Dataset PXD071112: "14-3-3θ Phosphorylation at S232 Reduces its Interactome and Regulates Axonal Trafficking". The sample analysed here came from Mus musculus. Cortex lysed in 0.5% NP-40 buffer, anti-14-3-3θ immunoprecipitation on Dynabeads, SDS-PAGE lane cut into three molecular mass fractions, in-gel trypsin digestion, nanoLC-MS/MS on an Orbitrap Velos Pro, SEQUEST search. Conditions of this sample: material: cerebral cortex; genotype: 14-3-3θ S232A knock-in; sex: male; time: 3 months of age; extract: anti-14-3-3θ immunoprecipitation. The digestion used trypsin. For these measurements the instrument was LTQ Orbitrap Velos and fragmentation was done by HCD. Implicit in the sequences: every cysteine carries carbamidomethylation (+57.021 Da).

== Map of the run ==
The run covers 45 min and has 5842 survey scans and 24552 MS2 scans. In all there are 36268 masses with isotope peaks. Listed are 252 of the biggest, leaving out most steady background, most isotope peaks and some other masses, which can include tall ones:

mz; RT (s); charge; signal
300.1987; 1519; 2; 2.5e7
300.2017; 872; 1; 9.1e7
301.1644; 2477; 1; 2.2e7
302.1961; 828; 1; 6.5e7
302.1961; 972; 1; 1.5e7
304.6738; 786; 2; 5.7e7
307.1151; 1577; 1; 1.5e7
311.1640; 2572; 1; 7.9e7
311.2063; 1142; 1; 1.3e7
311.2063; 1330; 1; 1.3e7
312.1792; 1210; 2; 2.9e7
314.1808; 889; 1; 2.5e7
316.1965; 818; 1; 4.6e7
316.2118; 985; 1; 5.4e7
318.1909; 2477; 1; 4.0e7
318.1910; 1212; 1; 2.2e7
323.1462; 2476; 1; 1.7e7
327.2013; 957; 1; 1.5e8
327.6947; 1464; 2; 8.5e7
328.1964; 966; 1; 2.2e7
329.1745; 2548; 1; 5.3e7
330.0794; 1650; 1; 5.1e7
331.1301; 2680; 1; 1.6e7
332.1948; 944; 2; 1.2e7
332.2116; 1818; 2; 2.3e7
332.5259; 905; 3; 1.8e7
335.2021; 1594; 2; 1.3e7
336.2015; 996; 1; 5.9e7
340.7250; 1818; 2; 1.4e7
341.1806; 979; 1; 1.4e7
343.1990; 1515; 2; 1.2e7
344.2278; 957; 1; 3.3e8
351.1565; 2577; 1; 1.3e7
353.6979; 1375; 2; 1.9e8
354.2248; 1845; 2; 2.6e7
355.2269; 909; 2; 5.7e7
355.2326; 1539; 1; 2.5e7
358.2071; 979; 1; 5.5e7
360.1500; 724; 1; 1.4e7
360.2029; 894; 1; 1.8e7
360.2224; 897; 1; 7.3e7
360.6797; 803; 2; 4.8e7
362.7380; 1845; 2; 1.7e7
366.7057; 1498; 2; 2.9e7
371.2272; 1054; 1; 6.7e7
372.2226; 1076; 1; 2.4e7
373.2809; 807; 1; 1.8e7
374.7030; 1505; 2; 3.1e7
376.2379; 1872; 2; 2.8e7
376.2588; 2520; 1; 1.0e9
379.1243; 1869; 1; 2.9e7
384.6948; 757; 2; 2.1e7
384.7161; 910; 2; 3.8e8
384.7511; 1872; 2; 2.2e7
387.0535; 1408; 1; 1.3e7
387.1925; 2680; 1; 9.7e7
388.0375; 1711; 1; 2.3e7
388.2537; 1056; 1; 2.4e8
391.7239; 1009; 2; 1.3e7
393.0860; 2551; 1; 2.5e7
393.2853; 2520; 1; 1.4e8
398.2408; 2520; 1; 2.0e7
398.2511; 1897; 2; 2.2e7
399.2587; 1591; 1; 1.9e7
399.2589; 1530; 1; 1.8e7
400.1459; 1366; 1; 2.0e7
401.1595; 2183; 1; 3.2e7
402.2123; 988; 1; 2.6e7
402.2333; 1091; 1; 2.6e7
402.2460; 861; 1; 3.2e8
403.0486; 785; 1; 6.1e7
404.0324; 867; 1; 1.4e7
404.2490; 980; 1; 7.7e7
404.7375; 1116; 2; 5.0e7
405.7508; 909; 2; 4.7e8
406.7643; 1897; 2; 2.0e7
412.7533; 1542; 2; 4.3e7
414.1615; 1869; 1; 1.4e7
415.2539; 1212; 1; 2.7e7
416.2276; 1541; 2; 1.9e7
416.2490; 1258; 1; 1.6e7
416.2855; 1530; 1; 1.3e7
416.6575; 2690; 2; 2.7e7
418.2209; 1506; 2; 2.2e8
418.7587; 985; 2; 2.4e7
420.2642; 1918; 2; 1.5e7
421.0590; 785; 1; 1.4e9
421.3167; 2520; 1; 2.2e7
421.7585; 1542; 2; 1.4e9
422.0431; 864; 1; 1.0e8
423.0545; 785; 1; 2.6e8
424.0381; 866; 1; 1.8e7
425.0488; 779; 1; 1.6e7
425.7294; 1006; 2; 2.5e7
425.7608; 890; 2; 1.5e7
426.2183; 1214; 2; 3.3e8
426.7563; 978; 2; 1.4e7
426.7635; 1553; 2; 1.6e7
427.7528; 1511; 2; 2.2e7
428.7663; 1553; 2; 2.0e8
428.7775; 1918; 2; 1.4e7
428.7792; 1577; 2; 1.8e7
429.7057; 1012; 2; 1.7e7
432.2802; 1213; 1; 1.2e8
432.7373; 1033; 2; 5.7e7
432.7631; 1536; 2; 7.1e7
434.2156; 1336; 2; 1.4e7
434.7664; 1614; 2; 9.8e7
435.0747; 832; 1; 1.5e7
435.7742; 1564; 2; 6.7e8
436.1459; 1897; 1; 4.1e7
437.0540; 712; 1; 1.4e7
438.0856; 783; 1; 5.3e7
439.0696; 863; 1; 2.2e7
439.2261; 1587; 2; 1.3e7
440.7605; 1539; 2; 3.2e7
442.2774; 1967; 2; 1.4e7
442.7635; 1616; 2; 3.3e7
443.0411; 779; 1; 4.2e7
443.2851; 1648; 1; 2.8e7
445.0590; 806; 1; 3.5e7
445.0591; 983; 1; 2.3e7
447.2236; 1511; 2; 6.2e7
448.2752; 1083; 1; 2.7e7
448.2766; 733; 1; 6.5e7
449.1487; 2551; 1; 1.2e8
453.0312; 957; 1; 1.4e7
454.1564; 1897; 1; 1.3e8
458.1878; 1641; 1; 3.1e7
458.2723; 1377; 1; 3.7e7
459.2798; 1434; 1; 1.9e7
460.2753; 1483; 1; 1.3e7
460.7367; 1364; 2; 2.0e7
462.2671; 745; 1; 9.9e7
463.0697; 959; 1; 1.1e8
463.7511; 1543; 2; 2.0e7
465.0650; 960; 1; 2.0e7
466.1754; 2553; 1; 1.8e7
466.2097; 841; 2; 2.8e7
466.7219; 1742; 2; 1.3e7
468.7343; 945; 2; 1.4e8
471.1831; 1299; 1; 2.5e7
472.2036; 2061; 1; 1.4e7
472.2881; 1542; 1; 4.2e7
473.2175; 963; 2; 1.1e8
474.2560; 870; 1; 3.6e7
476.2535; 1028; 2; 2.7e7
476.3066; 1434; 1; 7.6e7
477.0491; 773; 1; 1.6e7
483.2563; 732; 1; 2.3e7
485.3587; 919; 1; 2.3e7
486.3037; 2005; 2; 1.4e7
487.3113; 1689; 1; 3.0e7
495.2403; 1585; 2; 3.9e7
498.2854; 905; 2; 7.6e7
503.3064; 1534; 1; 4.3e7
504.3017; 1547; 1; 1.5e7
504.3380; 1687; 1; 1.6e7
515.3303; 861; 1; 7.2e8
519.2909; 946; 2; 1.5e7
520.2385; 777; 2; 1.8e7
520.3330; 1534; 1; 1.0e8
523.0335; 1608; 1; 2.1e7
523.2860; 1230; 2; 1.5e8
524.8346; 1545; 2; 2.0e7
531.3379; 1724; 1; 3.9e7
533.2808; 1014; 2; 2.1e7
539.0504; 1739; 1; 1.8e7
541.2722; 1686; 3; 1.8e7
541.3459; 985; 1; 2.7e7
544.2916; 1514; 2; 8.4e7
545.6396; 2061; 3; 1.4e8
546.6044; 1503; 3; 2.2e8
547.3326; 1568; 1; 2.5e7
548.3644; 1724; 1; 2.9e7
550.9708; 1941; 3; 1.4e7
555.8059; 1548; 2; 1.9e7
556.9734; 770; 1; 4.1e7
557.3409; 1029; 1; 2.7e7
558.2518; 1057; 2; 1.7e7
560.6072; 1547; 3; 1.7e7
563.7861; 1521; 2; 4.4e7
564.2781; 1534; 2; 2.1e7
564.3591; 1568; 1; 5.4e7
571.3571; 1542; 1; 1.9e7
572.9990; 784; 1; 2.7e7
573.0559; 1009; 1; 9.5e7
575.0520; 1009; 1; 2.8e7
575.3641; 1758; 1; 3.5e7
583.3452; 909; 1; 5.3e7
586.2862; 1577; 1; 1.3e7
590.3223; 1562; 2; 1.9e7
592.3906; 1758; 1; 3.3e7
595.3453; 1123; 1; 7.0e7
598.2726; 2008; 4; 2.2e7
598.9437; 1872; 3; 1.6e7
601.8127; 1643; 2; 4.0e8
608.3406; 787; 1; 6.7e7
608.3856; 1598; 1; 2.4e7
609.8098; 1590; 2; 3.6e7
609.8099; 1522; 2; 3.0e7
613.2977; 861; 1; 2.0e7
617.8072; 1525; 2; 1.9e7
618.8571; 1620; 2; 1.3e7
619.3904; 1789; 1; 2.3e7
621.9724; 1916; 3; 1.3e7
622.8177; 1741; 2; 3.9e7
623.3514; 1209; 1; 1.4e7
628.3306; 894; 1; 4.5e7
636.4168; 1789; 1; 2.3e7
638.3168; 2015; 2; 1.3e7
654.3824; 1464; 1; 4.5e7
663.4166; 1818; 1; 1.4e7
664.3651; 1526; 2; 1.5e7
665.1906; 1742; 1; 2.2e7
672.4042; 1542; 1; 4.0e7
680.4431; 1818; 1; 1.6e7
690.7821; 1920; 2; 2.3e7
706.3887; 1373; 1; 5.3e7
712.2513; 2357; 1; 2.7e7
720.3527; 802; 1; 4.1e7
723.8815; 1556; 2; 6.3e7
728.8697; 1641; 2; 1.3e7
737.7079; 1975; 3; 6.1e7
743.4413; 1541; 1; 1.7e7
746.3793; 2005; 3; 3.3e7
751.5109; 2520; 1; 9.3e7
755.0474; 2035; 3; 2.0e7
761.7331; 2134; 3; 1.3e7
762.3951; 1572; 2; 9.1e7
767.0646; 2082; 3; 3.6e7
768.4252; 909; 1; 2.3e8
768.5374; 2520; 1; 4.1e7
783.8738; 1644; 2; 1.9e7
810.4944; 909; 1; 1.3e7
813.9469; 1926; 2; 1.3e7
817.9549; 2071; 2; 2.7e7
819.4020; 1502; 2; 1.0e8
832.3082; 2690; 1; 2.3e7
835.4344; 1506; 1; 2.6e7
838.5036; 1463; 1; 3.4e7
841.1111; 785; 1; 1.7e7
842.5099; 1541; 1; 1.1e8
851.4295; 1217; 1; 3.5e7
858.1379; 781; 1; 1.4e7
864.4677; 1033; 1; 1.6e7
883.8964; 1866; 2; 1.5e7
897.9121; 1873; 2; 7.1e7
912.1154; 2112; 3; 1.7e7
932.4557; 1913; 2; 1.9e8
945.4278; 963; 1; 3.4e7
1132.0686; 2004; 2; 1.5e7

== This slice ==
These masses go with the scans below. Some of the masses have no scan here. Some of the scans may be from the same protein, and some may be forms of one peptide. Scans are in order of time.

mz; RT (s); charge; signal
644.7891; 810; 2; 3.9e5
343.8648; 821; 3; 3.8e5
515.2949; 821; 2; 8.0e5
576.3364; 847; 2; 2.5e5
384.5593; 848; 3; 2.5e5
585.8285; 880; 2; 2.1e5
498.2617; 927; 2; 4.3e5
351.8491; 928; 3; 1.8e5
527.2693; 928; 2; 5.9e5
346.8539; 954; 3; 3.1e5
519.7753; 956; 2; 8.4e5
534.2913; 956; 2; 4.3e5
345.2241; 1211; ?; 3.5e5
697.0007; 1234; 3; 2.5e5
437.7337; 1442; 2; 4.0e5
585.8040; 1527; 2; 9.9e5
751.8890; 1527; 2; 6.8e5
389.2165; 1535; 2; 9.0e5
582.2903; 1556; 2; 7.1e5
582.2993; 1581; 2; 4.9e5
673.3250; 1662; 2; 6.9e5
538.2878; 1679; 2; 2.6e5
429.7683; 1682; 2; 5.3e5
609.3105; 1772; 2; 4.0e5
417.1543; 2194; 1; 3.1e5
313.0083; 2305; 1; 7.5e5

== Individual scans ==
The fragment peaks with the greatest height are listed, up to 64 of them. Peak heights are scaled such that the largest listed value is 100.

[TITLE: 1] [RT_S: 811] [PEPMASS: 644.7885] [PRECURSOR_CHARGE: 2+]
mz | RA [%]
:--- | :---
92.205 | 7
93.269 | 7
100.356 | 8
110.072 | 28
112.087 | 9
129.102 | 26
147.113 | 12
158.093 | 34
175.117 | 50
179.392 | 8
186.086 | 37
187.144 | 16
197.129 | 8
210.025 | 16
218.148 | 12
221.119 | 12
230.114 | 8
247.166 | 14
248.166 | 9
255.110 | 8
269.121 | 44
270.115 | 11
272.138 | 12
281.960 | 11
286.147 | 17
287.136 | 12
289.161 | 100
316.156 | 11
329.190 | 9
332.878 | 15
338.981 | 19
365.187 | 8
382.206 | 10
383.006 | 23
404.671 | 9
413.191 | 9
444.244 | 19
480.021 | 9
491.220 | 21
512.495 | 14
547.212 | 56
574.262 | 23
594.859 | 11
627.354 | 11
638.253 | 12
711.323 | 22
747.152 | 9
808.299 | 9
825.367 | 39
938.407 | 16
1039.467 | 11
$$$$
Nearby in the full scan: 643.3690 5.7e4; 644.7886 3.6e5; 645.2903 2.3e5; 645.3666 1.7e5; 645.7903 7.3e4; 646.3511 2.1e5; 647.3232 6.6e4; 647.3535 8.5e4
Assignment: NATLNHM[+15.9949]SDNR - very strong, 99%
Source protein: Bridge-like lipid transfer protein family member 3B (Bltp3b, A2RSJ4)
Fragment matches: [(175.117, "y1"), (289.161, "y2"), (491.220, "y4"), (638.253, "y5"), (186.086, "b2"), (287.136, "b3"), (272.138, "y2-NH3"), (269.121, "b3-H2O"), (382.206, "b4-H2O"), (158.093, "a2"), (110.072, "H immonium"), (112.087, "R-NH3 immonium")]

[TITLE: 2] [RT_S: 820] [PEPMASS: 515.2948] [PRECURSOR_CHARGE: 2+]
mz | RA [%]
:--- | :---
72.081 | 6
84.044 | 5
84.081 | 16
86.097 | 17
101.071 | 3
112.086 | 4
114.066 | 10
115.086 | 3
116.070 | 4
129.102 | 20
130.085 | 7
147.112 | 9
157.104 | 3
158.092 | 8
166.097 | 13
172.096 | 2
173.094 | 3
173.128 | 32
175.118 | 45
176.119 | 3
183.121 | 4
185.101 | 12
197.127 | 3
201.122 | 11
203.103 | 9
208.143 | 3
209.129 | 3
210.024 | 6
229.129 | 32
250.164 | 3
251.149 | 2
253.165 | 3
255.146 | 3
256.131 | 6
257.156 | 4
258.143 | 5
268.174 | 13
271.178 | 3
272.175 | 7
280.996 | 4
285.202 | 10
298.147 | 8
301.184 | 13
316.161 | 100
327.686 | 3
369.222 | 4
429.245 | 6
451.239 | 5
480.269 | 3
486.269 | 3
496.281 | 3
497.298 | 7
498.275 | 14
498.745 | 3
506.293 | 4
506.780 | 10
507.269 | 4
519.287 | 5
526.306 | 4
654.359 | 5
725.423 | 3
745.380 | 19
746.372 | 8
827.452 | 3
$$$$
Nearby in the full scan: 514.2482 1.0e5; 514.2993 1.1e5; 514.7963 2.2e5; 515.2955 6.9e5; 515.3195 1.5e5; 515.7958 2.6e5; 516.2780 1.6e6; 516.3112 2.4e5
Assignment: KRPESGSIR - very strong, 98%
Source protein: SLIT-ROBO Rho GTPase-activating protein 2 (Srgap2, Q91Z67)
Fragment matches: [(175.118, "y1"), (519.287, "y5"), (745.380, "y7"), (451.239, "y8 2+"), (285.202, "b2"), (158.092, "y1-NH3"), (271.178, "y2-NH3"), (268.174, "b2-NH3"), (506.293, "prec-H2O 2+"), (506.780, "prec-NH3 2+"), (173.128, "SI-CO internal"), (201.122, "SI internal"), (258.143, "GSI internal"), (84.044, "E-H2O immonium"), (84.081, "K-NH3 immonium"), (86.097, "L/I immonium"), (112.086, "R-NH3 immonium"), (176.119, "y1 13C")]

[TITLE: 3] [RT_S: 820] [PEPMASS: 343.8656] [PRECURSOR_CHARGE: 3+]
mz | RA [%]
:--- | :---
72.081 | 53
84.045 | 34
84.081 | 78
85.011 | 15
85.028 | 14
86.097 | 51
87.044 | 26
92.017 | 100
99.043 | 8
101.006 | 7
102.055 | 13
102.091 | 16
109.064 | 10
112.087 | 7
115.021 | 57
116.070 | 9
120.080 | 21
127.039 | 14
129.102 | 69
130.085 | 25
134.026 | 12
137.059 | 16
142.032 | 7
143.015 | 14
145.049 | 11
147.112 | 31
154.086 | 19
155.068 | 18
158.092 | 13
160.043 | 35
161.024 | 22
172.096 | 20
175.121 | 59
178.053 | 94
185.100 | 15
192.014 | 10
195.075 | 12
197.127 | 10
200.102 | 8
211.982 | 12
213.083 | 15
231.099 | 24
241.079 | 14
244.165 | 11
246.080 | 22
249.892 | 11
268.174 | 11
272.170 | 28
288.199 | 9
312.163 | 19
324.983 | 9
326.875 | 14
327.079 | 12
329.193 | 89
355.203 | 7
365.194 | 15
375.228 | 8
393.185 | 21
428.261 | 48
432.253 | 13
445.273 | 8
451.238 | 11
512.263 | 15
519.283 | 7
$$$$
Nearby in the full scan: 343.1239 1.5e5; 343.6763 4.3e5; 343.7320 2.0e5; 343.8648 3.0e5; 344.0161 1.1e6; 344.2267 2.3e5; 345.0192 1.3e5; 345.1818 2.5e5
Same neutral mass as scan 2, at another charge and at about the same time. Shared peaks include that scan's y1, y5 and y8 2+.
Assignment: KRPESGSIR - strong, 90%
Source protein: SLIT-ROBO Rho GTPase-activating protein 2 (Srgap2, Q91Z67)
Fragment matches: [(175.121, "y1"), (288.199, "y2"), (375.228, "y3"), (432.253, "y4"), (519.283, "y5"), (451.238, "y8 2+"), (158.092, "y1-NH3"), (268.174, "b2-NH3"), (84.045, "E-H2O immonium"), (84.081, "K-NH3 immonium"), (86.097, "L/I immonium"), (102.055, "E immonium"), (112.087, "R-NH3 immonium")]

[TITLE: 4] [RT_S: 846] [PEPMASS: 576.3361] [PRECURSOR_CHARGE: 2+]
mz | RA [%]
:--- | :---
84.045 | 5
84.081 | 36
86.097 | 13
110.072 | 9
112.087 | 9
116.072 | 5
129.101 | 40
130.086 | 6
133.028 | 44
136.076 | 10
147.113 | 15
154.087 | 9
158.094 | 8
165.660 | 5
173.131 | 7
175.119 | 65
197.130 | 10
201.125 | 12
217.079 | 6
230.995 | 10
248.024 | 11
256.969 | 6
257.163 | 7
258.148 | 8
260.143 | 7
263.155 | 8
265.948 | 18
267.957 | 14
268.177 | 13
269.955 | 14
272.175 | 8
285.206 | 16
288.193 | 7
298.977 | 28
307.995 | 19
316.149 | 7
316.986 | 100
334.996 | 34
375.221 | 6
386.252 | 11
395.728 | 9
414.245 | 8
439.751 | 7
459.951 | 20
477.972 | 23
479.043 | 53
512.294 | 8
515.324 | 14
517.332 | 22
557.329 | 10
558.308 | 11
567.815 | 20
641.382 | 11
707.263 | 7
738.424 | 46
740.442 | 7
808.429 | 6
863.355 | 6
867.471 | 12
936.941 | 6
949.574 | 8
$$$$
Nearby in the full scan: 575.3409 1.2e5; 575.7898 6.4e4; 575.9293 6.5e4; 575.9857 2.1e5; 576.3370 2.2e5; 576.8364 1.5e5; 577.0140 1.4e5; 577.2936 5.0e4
Assignment: KREPPAQAVR - very strong, 99%
Source protein: Striated muscle-specific serine/threonine-protein kinase (Speg, Q62407)
Fragment matches: [(175.119, "y1"), (641.382, "y6"), (738.424, "y7"), (867.471, "y8"), (512.294, "y9 2+"), (285.206, "b2"), (414.245, "b3"), (439.751, "b8 2+"), (158.094, "y1-NH3"), (257.163, "y2-NH3"), (268.177, "b2-NH3"), (386.252, "a3"), (567.815, "prec-NH3 2+"), (84.045, "E-H2O immonium"), (84.081, "K-NH3 immonium"), (112.087, "R-NH3 immonium")]

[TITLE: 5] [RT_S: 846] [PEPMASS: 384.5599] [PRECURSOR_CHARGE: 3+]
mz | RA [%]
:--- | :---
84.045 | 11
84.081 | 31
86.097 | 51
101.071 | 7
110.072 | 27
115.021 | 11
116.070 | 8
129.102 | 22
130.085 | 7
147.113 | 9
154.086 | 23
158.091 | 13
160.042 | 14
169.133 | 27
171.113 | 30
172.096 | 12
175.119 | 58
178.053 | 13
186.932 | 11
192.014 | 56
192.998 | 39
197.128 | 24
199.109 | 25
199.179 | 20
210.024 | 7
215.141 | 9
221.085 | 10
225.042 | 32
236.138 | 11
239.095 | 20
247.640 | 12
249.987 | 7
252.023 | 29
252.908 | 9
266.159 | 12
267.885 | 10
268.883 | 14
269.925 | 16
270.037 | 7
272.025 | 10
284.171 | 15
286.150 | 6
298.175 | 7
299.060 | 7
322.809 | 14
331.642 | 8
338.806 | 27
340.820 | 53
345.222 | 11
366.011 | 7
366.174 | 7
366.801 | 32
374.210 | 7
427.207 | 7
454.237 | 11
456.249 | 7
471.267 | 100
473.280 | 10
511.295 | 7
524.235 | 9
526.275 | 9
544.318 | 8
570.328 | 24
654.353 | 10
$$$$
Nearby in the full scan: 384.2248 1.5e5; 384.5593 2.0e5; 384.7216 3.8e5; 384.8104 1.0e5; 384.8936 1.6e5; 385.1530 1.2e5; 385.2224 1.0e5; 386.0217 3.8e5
Assignment: KREPPAQAVR - strong, 90%
Source protein: Striated muscle-specific serine/threonine-protein kinase (Speg, Q62407)
Fragment matches: [(175.119, "y1"), (345.222, "y3"), (473.280, "y4"), (544.318, "y5"), (511.295, "b4"), (158.091, "y1-NH3"), (456.249, "y4-NH3"), (199.109, "b3-NH3 2+"), (247.640, "b4-NH3 2+"), (84.045, "E-H2O immonium"), (84.081, "K-NH3 immonium"), (101.071, "Q immonium")]
Apparently also in the isolation window: TPVPAQR, charge 2, m/z 384.72; its peaks: b3 298.175, y3 374.210, y4 471.267, y5 570.328

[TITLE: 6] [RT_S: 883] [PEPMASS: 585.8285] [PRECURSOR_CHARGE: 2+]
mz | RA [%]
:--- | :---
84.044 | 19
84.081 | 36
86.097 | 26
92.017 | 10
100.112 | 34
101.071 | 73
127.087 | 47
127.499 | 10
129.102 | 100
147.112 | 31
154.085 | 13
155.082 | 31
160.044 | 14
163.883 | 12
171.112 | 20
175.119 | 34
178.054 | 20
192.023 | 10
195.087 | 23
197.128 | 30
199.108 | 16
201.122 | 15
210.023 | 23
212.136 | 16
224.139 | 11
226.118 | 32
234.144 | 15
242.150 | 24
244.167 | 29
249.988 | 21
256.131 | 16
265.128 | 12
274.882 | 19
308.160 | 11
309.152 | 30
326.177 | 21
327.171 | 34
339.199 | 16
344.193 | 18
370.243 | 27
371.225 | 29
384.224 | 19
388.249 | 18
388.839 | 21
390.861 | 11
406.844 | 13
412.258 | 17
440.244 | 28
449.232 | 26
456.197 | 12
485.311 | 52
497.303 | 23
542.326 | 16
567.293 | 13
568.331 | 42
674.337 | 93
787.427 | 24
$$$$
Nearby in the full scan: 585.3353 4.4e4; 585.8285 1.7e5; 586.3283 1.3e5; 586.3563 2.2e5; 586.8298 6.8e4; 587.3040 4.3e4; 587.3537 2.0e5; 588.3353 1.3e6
Assignment: GPTKLPQSQSK - very strong, 99%
Source protein: Serine/threonine-protein kinase PAK 5 (Pak5, Q8C015)
Fragment matches: [(147.112, "y1"), (234.144, "y2"), (449.232, "y4"), (674.337, "y6"), (787.427, "y7"), (155.082, "b2"), (256.131, "b3"), (384.224, "b4"), (497.303, "b5"), (129.102, "y1-H2O"), (344.193, "y3-H2O"), (127.087, "a2"), (339.199, "LPQ internal"), (84.044, "Q-NH3 immonium"), (84.081, "K-NH3 immonium"), (86.097, "L/I immonium"), (101.071, "Q immonium")]

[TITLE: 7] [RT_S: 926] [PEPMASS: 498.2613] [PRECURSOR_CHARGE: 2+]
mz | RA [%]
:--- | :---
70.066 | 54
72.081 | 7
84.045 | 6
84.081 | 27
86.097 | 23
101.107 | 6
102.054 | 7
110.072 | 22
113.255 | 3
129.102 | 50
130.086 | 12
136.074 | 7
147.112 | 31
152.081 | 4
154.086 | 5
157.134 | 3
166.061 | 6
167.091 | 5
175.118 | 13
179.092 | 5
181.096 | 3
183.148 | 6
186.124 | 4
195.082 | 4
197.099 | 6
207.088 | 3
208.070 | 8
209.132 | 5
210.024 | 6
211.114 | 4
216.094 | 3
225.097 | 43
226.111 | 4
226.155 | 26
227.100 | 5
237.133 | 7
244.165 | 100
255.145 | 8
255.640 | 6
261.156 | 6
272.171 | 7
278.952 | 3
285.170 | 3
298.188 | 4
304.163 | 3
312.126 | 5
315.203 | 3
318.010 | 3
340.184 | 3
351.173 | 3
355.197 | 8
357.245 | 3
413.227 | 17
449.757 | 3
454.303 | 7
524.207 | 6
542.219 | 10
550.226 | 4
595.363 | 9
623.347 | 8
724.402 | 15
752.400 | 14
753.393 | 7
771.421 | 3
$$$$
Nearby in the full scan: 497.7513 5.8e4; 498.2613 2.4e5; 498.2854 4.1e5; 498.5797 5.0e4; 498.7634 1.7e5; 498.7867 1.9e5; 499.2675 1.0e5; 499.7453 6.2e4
Assignment: SHSTEPLPK - very strong, 99%
Source protein: Neuronal tyrosine-phosphorylated phosphoinositide-3-kinase adapter 2 (Nyap2, Q8BM65)
Fragment matches: [(147.112, "y1"), (244.165, "y2"), (357.245, "y3"), (454.303, "y4"), (771.421, "y7"), (225.097, "b2"), (312.126, "b3"), (542.219, "b5"), (129.102, "y1-H2O"), (130.086, "y1-NH3"), (226.155, "y2-H2O"), (207.088, "b2-H2O"), (524.207, "b5-H2O"), (227.100, "EP internal"), (340.184, "EPL internal"), (70.066, "P immonium"), (84.045, "E-H2O immonium"), (84.081, "K-NH3 immonium"), (86.097, "L/I immonium"), (101.107, "K immonium"), (102.054, "E immonium"), (110.072, "H immonium")]

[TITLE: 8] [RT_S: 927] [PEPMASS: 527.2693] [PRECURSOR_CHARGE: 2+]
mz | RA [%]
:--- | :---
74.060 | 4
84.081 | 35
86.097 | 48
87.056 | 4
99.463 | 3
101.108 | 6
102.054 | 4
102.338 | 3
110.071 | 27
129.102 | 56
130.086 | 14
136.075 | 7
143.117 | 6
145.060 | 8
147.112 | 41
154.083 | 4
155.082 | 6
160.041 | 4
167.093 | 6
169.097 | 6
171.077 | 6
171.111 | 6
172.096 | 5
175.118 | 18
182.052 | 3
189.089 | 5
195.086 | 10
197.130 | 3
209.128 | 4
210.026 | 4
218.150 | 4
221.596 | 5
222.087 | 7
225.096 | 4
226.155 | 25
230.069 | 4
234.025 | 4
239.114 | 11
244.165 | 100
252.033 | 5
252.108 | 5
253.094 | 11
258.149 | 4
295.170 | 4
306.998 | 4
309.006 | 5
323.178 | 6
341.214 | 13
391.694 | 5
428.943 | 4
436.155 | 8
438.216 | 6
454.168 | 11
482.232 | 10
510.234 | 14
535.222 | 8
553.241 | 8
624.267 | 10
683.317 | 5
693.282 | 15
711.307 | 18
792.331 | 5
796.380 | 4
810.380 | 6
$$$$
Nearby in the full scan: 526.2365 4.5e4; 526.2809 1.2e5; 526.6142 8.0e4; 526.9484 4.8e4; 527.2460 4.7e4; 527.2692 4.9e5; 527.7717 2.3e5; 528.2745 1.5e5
Assignment: SGIDHNSVPK - very strong, 99%
Source protein: Rho guanine nucleotide exchange factor TIAM1 (Tiam1, Q60610)
Fragment matches: [(147.112, "y1"), (244.165, "y2"), (796.380, "y7"), (145.060, "b2"), (258.149, "b3"), (510.234, "b5"), (624.267, "b6"), (711.307, "b7"), (810.380, "b8"), (129.102, "y1-H2O"), (130.086, "y1-NH3"), (226.155, "y2-H2O"), (693.282, "b7-H2O"), (482.232, "a5"), (143.117, "GI-CO internal"), (171.111, "GI internal"), (197.130, "VP internal"), (225.096, "DH-CO internal"), (252.108, "HN internal"), (253.094, "DH internal"), (454.168, "DHNS internal"), (84.081, "K-NH3 immonium"), (86.097, "L/I immonium"), (87.056, "N immonium"), (101.108, "K immonium"), (110.071, "H immonium")]

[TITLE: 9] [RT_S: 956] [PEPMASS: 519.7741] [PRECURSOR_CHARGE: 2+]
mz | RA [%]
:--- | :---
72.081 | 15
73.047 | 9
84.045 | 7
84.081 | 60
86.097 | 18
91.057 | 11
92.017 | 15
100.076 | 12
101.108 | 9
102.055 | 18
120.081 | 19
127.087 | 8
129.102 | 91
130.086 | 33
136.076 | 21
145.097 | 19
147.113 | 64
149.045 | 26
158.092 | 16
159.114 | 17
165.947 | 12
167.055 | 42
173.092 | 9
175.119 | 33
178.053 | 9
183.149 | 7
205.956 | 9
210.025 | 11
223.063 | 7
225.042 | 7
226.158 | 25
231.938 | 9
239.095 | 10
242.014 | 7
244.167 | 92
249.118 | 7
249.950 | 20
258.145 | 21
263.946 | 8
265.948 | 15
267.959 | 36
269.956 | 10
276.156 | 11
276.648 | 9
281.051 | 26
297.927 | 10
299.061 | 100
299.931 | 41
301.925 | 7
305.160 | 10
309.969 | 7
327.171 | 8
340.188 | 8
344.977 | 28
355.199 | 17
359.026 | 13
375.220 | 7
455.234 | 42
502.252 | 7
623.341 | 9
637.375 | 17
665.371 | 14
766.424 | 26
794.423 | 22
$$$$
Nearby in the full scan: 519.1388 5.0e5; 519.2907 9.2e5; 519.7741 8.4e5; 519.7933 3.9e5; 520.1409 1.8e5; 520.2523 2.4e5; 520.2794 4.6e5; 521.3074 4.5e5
Assignment: ATDKTFVEK - strong, 90%
Source protein: Myosin-10 (Myh10, Q61879)
Fragment matches: [(147.113, "y1"), (276.156, "y2"), (375.220, "y3"), (623.341, "y5"), (173.092, "b2"), (129.102, "y1-H2O"), (130.086, "y1-NH3"), (258.145, "y2-H2O"), (145.097, "a2"), (72.081, "V immonium"), (84.045, "E-H2O immonium"), (84.081, "K-NH3 immonium"), (101.108, "K immonium"), (102.055, "E immonium"), (120.081, "F immonium")]

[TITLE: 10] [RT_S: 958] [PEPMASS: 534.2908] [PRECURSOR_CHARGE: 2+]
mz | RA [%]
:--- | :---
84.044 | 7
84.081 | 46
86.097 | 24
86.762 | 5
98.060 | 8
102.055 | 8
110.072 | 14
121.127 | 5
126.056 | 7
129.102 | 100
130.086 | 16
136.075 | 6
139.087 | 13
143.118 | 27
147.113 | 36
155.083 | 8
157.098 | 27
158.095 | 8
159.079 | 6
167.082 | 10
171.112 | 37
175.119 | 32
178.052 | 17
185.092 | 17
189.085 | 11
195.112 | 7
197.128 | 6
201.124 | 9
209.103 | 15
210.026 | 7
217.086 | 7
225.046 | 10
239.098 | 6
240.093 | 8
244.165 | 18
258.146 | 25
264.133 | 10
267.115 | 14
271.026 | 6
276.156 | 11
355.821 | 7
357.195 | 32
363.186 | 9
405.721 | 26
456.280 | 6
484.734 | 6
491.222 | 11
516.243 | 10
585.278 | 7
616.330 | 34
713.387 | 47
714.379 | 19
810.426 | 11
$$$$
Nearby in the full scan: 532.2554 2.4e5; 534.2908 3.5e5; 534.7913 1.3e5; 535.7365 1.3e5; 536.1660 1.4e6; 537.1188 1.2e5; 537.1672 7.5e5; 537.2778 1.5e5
Assignment: VASPPPGVSEK - very strong, 99%
Source protein: Striated muscle-specific serine/threonine-protein kinase (Speg, Q62407)
Fragment matches: [(147.113, "y1"), (276.156, "y2"), (363.186, "y3"), (616.330, "y6"), (713.387, "y7"), (357.195, "y7 2+"), (810.426, "y8"), (405.721, "y8 2+"), (171.112, "b2"), (258.146, "b3"), (129.102, "y1-H2O"), (130.086, "y1-NH3"), (143.118, "a2"), (84.044, "E-H2O immonium"), (84.081, "K-NH3 immonium"), (102.055, "E immonium")]

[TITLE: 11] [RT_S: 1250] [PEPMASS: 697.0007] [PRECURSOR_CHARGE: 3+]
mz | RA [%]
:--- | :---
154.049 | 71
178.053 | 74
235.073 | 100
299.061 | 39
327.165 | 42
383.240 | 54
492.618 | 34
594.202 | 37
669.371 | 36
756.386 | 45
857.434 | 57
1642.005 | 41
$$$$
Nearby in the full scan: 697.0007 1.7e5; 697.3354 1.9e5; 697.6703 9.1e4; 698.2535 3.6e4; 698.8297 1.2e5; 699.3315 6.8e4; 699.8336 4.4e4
Assignment: SM[+15.9949]APEPTQSSTVTSSAQHVK - strong, 90%
Source protein: Bridge-like lipid transfer protein family member 3B (Bltp3b, A2RSJ4)
Fragment matches: [(383.240, "y3"), (669.371, "y6"), (756.386, "y7"), (857.434, "y8"), (235.073, "b2"), (327.165, "PTQ internal")]

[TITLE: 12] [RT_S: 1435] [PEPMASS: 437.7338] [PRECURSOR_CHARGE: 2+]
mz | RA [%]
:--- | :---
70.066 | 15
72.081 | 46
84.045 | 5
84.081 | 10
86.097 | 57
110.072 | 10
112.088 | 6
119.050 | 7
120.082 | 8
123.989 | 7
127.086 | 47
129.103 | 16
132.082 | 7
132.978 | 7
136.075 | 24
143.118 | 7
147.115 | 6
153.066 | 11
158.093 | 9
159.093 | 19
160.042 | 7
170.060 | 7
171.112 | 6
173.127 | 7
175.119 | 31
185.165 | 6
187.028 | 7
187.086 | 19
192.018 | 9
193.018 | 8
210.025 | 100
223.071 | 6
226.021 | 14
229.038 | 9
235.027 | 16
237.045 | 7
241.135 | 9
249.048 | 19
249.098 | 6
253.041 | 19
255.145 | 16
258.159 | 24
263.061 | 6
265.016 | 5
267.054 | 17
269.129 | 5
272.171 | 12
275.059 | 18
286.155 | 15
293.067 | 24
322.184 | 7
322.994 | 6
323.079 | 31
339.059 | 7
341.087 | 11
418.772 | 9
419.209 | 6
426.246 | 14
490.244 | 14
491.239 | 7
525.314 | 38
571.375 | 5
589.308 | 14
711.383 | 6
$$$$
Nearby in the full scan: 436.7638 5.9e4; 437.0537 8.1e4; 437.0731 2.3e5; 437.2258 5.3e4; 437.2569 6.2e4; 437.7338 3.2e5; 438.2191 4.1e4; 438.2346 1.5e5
Assignment: VWVAM[+15.9949]PR - very strong, 99%
Source protein: Striated muscle-specific serine/threonine-protein kinase (Speg, Q62407)
Fragment matches: [(175.119, "y1"), (272.171, "y2"), (419.209, "y3"), (490.244, "y4"), (589.308, "y5"), (286.155, "b2"), (158.093, "y1-NH3"), (255.145, "y2-NH3"), (426.246, "y4-CH4SO"), (525.314, "y5-CH4SO"), (258.159, "a2"), (70.066, "P immonium"), (72.081, "V immonium"), (112.088, "R-NH3 immonium"), (159.093, "W immonium")]

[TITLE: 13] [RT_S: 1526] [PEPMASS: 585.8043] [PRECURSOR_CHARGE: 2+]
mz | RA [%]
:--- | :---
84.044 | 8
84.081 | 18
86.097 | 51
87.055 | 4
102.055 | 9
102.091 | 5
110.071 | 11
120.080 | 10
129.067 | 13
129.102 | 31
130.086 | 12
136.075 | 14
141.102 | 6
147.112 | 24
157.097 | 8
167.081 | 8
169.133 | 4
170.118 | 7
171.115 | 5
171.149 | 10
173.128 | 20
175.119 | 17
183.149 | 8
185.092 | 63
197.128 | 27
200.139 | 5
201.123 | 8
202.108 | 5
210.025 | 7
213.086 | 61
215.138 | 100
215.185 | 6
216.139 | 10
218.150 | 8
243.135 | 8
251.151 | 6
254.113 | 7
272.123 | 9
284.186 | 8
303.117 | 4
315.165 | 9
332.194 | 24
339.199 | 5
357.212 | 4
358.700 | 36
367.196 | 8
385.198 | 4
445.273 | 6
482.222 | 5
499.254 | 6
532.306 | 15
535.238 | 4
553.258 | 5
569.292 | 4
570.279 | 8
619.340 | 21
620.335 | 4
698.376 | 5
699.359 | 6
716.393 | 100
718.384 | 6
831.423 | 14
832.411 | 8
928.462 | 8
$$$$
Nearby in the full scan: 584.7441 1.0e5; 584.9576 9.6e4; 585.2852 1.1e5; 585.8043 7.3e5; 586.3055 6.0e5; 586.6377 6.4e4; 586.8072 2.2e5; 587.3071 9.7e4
Assignment: EIPDPSSINAK - very strong, 99%
Source protein: Plasma membrane calcium-transporting ATPase 2 (Atp2b2, Q9R0K7)
Fragment matches: [(147.112, "y1"), (218.150, "y2"), (332.194, "y3"), (445.273, "y4"), (532.306, "y5"), (619.340, "y6"), (716.393, "y7"), (358.700, "y7 2+"), (831.423, "y8"), (928.462, "y9"), (243.135, "b2"), (129.102, "y1-H2O"), (130.086, "y1-NH3"), (200.139, "y2-H2O"), (201.123, "y2-NH3"), (315.165, "y3-NH3"), (698.376, "y7-H2O"), (699.359, "y7-NH3"), (102.055, "a1"), (215.138, "a2"), (157.097, "PS-CO internal"), (167.081, "PS-H2O internal"), (185.092, "PS internal"), (213.086, "PD internal"), (254.113, "PSS-H2O internal"), (272.123, "PSS internal"), (499.254, "PSSIN internal"), (84.044, "E-H2O immonium"), (84.081, "K-NH3 immonium"), (86.097, "L/I immonium"), (87.055, "N immonium")]

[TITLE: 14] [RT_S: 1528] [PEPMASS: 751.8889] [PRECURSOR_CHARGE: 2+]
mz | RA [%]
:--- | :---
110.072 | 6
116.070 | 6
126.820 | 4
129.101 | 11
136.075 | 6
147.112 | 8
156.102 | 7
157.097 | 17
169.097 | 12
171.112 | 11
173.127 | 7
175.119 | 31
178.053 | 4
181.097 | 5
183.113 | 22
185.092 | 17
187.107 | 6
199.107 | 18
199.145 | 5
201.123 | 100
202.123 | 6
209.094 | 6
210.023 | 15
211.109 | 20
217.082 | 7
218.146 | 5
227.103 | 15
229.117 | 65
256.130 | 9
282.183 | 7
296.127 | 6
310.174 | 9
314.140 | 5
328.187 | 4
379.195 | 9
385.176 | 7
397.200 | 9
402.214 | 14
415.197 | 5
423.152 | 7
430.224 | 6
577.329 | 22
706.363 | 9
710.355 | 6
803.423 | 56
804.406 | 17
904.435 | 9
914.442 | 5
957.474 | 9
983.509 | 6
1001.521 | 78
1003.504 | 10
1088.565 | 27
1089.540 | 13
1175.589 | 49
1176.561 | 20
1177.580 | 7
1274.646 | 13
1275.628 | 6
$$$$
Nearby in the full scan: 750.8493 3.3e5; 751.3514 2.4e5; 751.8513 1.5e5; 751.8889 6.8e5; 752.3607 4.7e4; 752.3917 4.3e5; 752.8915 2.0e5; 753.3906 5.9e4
Assignment: EVVSSPTPESTTLR - very strong, 99%
Source protein: Striated muscle-specific serine/threonine-protein kinase (Speg, Q62407)
Fragment matches: [(175.119, "y1"), (577.329, "y5"), (706.363, "y6"), (803.423, "y7"), (402.214, "y7 2+"), (1001.521, "y9"), (1088.565, "y10"), (1175.589, "y11"), (1274.646, "y12"), (229.117, "b2"), (328.187, "b3"), (983.509, "y9-H2O"), (211.109, "b2-H2O"), (310.174, "b3-H2O"), (201.123, "a2"), (157.097, "SP-CO internal"), (169.097, "VS-H2O internal"), (171.112, "PT-CO internal"), (181.097, "PT-H2O internal"), (185.092, "SP internal"), (187.107, "VS internal"), (199.107, "PT internal"), (199.145, "VV internal"), (217.082, "ES internal"), (227.103, "PE internal")]

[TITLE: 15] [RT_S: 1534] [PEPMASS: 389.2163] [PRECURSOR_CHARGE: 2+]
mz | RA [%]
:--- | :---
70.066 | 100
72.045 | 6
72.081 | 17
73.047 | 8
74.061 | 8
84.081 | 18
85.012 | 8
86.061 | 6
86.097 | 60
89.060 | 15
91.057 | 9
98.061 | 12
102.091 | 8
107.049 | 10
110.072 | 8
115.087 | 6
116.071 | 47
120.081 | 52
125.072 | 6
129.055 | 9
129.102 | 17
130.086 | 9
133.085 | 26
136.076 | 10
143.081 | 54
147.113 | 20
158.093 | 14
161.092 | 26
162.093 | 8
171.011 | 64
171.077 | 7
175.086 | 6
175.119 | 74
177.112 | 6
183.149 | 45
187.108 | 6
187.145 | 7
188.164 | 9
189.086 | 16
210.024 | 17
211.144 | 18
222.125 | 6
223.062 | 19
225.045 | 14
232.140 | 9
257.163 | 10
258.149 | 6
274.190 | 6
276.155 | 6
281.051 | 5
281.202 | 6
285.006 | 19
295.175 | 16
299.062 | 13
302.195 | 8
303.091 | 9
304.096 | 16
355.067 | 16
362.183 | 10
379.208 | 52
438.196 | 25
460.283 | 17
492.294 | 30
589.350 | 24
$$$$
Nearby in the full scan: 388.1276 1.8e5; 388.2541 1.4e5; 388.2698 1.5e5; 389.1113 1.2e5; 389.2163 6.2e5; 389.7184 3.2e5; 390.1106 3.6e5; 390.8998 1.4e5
Assignment: STPLFGR - strong, 95%
Source protein: Striated muscle-specific serine/threonine-protein kinase (Speg, Q62407)
Fragment matches: [(175.119, "y1"), (232.140, "y2"), (379.208, "y3"), (492.294, "y4"), (589.350, "y5"), (295.175, "y5 2+"), (189.086, "b2"), (158.093, "y1-NH3"), (362.183, "y3-NH3"), (171.077, "b2-H2O"), (161.092, "a2"), (258.149, "a3"), (183.149, "PL-CO internal"), (211.144, "PL internal"), (70.066, "P immonium"), (74.061, "T immonium"), (86.097, "L/I immonium"), (120.081, "F immonium")]

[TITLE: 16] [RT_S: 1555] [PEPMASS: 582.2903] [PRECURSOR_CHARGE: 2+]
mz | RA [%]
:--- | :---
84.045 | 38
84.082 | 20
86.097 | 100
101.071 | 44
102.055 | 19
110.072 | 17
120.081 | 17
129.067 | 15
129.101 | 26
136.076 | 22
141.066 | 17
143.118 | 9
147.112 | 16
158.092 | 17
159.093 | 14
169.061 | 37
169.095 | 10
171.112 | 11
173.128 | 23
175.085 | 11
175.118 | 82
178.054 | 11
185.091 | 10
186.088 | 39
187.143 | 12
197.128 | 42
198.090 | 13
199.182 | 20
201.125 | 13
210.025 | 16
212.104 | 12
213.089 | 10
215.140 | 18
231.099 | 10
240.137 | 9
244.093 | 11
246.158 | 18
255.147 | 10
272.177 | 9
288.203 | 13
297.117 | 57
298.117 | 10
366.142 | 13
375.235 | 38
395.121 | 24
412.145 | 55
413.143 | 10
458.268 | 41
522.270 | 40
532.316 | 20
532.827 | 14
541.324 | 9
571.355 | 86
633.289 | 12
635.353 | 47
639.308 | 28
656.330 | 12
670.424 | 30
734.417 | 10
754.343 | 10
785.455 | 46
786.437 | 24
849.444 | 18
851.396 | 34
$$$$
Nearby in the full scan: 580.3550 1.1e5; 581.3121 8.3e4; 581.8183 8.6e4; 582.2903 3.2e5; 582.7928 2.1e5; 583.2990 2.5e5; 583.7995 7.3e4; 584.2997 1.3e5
Assignment: EGQDVIM[+15.9949]SIR - very strong, 99%
Source protein: Striated muscle-specific serine/threonine-protein kinase (Speg, Q62407)
Fragment matches: [(175.118, "y1"), (288.203, "y2"), (375.235, "y3"), (522.270, "y4"), (635.353, "y5"), (734.417, "y6"), (849.444, "y7"), (158.092, "y1-NH3"), (458.268, "y4-CH4SO"), (571.355, "y5-CH4SO"), (670.424, "y6-CH4SO"), (785.455, "y7-CH4SO"), (169.061, "b2-H2O"), (297.117, "b3-H2O"), (412.145, "b4-H2O"), (102.055, "a1"), (84.045, "E-H2O immonium"), (86.097, "L/I immonium"), (101.071, "Q immonium")]

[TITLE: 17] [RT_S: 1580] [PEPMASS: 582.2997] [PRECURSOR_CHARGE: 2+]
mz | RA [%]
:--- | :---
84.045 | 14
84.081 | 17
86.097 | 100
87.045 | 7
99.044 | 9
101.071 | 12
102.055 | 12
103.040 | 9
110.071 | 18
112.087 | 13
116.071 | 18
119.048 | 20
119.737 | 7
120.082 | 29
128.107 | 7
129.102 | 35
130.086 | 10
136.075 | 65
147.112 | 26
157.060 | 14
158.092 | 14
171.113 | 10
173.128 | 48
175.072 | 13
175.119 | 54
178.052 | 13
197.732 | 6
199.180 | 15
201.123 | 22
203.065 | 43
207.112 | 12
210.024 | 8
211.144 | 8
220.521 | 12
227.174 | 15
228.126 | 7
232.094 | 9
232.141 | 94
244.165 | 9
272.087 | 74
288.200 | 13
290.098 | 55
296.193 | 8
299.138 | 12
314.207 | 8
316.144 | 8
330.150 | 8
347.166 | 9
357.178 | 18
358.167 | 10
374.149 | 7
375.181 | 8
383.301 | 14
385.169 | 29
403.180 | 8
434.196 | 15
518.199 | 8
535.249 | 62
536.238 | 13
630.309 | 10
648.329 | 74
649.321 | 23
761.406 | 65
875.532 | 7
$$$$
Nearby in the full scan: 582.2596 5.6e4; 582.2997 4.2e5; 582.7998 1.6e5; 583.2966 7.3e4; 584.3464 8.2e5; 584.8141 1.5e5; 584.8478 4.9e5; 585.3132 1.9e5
Assignment: SDSILLTSDGR - very strong, 99%
Source protein: Serine/threonine-protein kinase PAK 5 (Pak5, Q8C015)
Fragment matches: [(175.119, "y1"), (232.141, "y2"), (347.166, "y3"), (434.196, "y4"), (535.249, "y5"), (648.329, "y6"), (761.406, "y7"), (203.065, "b2"), (290.098, "b3"), (403.180, "b4"), (158.092, "y1-NH3"), (630.309, "y6-H2O"), (272.087, "b3-H2O"), (385.169, "b4-H2O"), (175.072, "a2"), (173.128, "SI-CO internal"), (199.180, "IL-CO internal"), (201.123, "SI internal"), (227.174, "IL internal"), (314.207, "SIL internal"), (86.097, "L/I immonium"), (112.087, "R-NH3 immonium")]

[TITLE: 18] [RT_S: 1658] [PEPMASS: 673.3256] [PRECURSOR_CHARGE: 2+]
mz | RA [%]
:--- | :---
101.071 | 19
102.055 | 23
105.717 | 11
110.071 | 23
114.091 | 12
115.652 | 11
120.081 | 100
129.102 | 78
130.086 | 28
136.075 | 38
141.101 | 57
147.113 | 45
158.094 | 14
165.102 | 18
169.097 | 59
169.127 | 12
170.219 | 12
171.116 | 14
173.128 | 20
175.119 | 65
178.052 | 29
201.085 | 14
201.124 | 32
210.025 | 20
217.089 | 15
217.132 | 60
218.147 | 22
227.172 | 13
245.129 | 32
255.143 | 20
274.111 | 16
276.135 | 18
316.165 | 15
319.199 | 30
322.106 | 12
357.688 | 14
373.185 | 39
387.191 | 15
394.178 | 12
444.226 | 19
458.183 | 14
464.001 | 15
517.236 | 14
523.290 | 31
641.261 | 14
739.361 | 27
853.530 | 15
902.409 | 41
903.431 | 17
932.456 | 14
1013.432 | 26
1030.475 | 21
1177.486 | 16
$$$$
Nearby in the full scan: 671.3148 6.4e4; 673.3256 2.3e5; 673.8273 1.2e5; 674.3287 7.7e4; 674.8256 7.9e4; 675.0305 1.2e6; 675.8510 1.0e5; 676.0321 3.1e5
Assignment: APFQYSEGFTAK - very strong, 99%
Source protein: Protein piccolo (Pclo, Q9QYX7)
Fragment matches: [(147.113, "y1"), (218.147, "y2"), (319.199, "y3"), (523.290, "y5"), (739.361, "y7"), (902.409, "y8"), (1030.475, "y9"), (169.097, "b2"), (316.165, "b3"), (444.226, "b4"), (129.102, "y1-H2O"), (130.086, "y1-NH3"), (201.124, "y2-NH3"), (141.101, "a2"), (217.132, "PF-CO internal"), (245.129, "PF internal"), (276.135, "FQ internal"), (373.185, "PFQ internal"), (101.071, "Q immonium"), (102.055, "E immonium"), (120.081, "F immonium"), (136.075, "Y immonium")]

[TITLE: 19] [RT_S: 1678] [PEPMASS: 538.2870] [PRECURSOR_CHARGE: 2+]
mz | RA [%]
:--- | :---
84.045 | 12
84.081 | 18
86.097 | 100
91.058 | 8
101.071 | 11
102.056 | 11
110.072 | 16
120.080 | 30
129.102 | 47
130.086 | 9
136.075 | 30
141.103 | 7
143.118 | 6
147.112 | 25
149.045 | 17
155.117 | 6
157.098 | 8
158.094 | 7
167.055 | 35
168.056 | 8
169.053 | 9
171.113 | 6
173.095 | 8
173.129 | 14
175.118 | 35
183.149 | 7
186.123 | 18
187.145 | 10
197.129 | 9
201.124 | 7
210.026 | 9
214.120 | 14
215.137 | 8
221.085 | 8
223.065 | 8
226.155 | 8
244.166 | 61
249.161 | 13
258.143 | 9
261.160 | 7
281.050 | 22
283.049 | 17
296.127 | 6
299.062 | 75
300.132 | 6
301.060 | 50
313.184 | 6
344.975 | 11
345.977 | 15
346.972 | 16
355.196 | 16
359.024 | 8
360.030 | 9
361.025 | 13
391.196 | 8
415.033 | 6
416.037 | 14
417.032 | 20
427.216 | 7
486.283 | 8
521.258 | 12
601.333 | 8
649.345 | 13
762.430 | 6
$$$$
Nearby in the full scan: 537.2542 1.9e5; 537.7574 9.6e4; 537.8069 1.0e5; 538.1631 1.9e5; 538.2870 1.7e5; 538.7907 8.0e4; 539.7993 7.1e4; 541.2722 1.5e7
Assignment: [-17.0265]-QTTLYLEPK - very strong, 99%
Source protein: Protein piccolo (Pclo, Q9QYX7)
Fragment matches: [(147.112, "y1"), (244.166, "y2"), (486.283, "y4"), (649.345, "y5"), (762.430, "y6"), (427.216, "b4"), (129.102, "y1-H2O"), (130.086, "y1-NH3"), (226.155, "y2-H2O"), (355.196, "y3-H2O"), (296.127, "b3-H2O"), (84.045, "a1"), (84.081, "K-NH3 immonium"), (86.097, "L/I immonium"), (101.071, "Q immonium"), (102.056, "E immonium"), (136.075, "Y immonium")]

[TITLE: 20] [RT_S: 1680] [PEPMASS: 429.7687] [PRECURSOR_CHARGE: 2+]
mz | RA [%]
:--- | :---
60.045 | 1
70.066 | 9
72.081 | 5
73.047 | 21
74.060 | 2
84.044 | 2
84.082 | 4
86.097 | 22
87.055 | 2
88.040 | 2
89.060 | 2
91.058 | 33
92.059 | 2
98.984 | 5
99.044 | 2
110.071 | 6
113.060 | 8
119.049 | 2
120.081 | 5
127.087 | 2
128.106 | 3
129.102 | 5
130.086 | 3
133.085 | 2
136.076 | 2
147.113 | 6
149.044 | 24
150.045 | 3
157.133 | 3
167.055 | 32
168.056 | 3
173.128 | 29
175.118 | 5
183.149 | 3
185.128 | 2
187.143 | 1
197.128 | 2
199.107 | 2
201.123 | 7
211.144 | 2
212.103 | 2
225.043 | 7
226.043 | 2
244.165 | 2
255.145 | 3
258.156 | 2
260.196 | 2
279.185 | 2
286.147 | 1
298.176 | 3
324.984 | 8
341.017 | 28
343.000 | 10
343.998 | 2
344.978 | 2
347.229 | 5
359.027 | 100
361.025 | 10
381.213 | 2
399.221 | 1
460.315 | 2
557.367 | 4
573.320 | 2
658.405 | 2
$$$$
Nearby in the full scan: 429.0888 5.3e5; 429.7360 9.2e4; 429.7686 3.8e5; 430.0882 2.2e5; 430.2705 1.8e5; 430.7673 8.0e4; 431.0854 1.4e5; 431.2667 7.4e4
Assignment: SLTPLSLK - very strong, 99%
Source protein: Neuronal tyrosine-phosphorylated phosphoinositide-3-kinase adapter 2 (Nyap2, Q8BM65)
Fragment matches: [(147.113, "y1"), (260.196, "y2"), (347.229, "y3"), (460.315, "y4"), (557.367, "y5"), (279.185, "y5 2+"), (658.405, "y6"), (201.123, "b2"), (399.221, "b4"), (129.102, "y1-H2O"), (130.086, "y1-NH3"), (381.213, "b4-H2O"), (60.045, "a1"), (173.128, "a2"), (298.176, "PLS internal"), (70.066, "P immonium"), (74.060, "T immonium"), (84.082, "K-NH3 immonium"), (86.097, "L/I immonium")]

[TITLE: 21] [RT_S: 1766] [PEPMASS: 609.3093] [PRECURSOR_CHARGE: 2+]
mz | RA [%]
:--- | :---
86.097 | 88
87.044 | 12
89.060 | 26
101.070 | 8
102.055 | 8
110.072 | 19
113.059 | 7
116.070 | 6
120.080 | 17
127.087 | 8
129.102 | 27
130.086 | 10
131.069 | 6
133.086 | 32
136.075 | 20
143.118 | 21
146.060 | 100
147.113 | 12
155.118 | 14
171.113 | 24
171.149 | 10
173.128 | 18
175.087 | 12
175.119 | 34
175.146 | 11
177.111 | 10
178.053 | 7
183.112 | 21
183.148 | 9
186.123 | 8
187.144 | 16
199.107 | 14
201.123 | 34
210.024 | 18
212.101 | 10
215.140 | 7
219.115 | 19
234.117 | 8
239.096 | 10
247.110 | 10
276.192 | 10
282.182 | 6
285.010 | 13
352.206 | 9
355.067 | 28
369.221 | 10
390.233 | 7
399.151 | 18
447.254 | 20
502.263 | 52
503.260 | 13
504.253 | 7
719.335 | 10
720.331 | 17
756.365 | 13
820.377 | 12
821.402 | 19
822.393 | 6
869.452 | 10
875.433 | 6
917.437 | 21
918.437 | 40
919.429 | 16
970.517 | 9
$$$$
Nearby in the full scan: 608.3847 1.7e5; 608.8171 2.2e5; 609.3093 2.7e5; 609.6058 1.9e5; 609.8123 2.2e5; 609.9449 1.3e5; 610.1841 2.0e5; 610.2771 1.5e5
Assignment: M[+15.9949]VTLSWNPPR as its M+1 isotope - very weak, 35%; alternatively another sequence or form - moderate, 65%
Source protein: Striated muscle-specific serine/threonine-protein kinase (Speg, Q62407), if the peptide is right
Fragment matches: [(175.119, "y1"), (369.221, "y3"), (756.365, "y6"), (869.452, "y7"), (970.517, "y8"), (247.110, "b2"), (183.112, "b2-CH4SO"), (219.115, "a2"), (86.097, "L/I immonium")]

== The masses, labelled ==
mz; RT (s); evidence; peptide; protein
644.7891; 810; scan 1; NATLNHM[+15.9949]SDNR; Bltp3b
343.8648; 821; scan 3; KRPESGSIR; Srgap2
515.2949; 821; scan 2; KRPESGSIR; Srgap2
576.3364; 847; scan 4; KREPPAQAVR; Speg
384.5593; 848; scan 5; KREPPAQAVR; Speg
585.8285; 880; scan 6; GPTKLPQSQSK; Pak5
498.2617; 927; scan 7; SHSTEPLPK; Nyap2
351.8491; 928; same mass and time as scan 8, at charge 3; SGIDHNSVPK; Tiam1
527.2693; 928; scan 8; SGIDHNSVPK; Tiam1
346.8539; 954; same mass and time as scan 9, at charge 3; ATDKTFVEK; Myh10
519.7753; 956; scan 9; ATDKTFVEK; Myh10
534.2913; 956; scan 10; VASPPPGVSEK; Speg
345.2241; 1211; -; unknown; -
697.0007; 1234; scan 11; SM[+15.9949]APEPTQSSTVTSSAQHVK; Bltp3b
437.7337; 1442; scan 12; VWVAM[+15.9949]PR; Speg
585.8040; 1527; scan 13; EIPDPSSINAK; Atp2b2
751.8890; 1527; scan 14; EVVSSPTPESTTLR; Speg
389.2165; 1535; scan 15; STPLFGR; Speg
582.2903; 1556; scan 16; EGQDVIM[+15.9949]SIR; Speg
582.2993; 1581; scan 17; SDSILLTSDGR; Pak5
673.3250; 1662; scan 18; APFQYSEGFTAK; Pclo
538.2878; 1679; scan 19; [-17.0265]-QTTLYLEPK; Pclo
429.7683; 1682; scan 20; SLTPLSLK; Nyap2
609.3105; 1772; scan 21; M[+15.9949]VTLSWNPPR as its M+1 isotope (only a guess); Speg, if the peptide is right
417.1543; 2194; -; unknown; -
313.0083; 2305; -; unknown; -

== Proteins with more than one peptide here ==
- Scans 1 and 11: 2 peptides of Bridge-like lipid transfer protein family member 3B (Bltp3b, A2RSJ4). These scans cover residues 273-292 and 921-931 of its 1457 residues.
- Scans 4, 5, 10, 12, 14, 15 and 16: 6 peptides of Striated muscle-specific serine/threonine-protein kinase (Speg, Q62407). These scans cover residues 635-644, 887-896, 1909-1915, 2286-2296, 2487-2493 and 2940-2953 of its 3262 residues. Scan 21 may belong here too.
- Scans 6 and 17: 2 peptides of Serine/threonine-protein kinase PAK 5 (Pak5, Q8C015). These scans cover residues 353-363 and 571-581 of its 719 residues.
- Scans 7 and 20: 2 peptides of Neuronal tyrosine-phosphorylated phosphoinositide-3-kinase adapter 2 (Nyap2, Q8BM65). These scans cover residues 474-481 and 578-586 of its 682 residues.
- Scans 18 and 19: 2 peptides of Protein piccolo (Pclo, Q9QYX7). These scans cover residues 3625-3636 and 3893-3901 of its 5068 residues.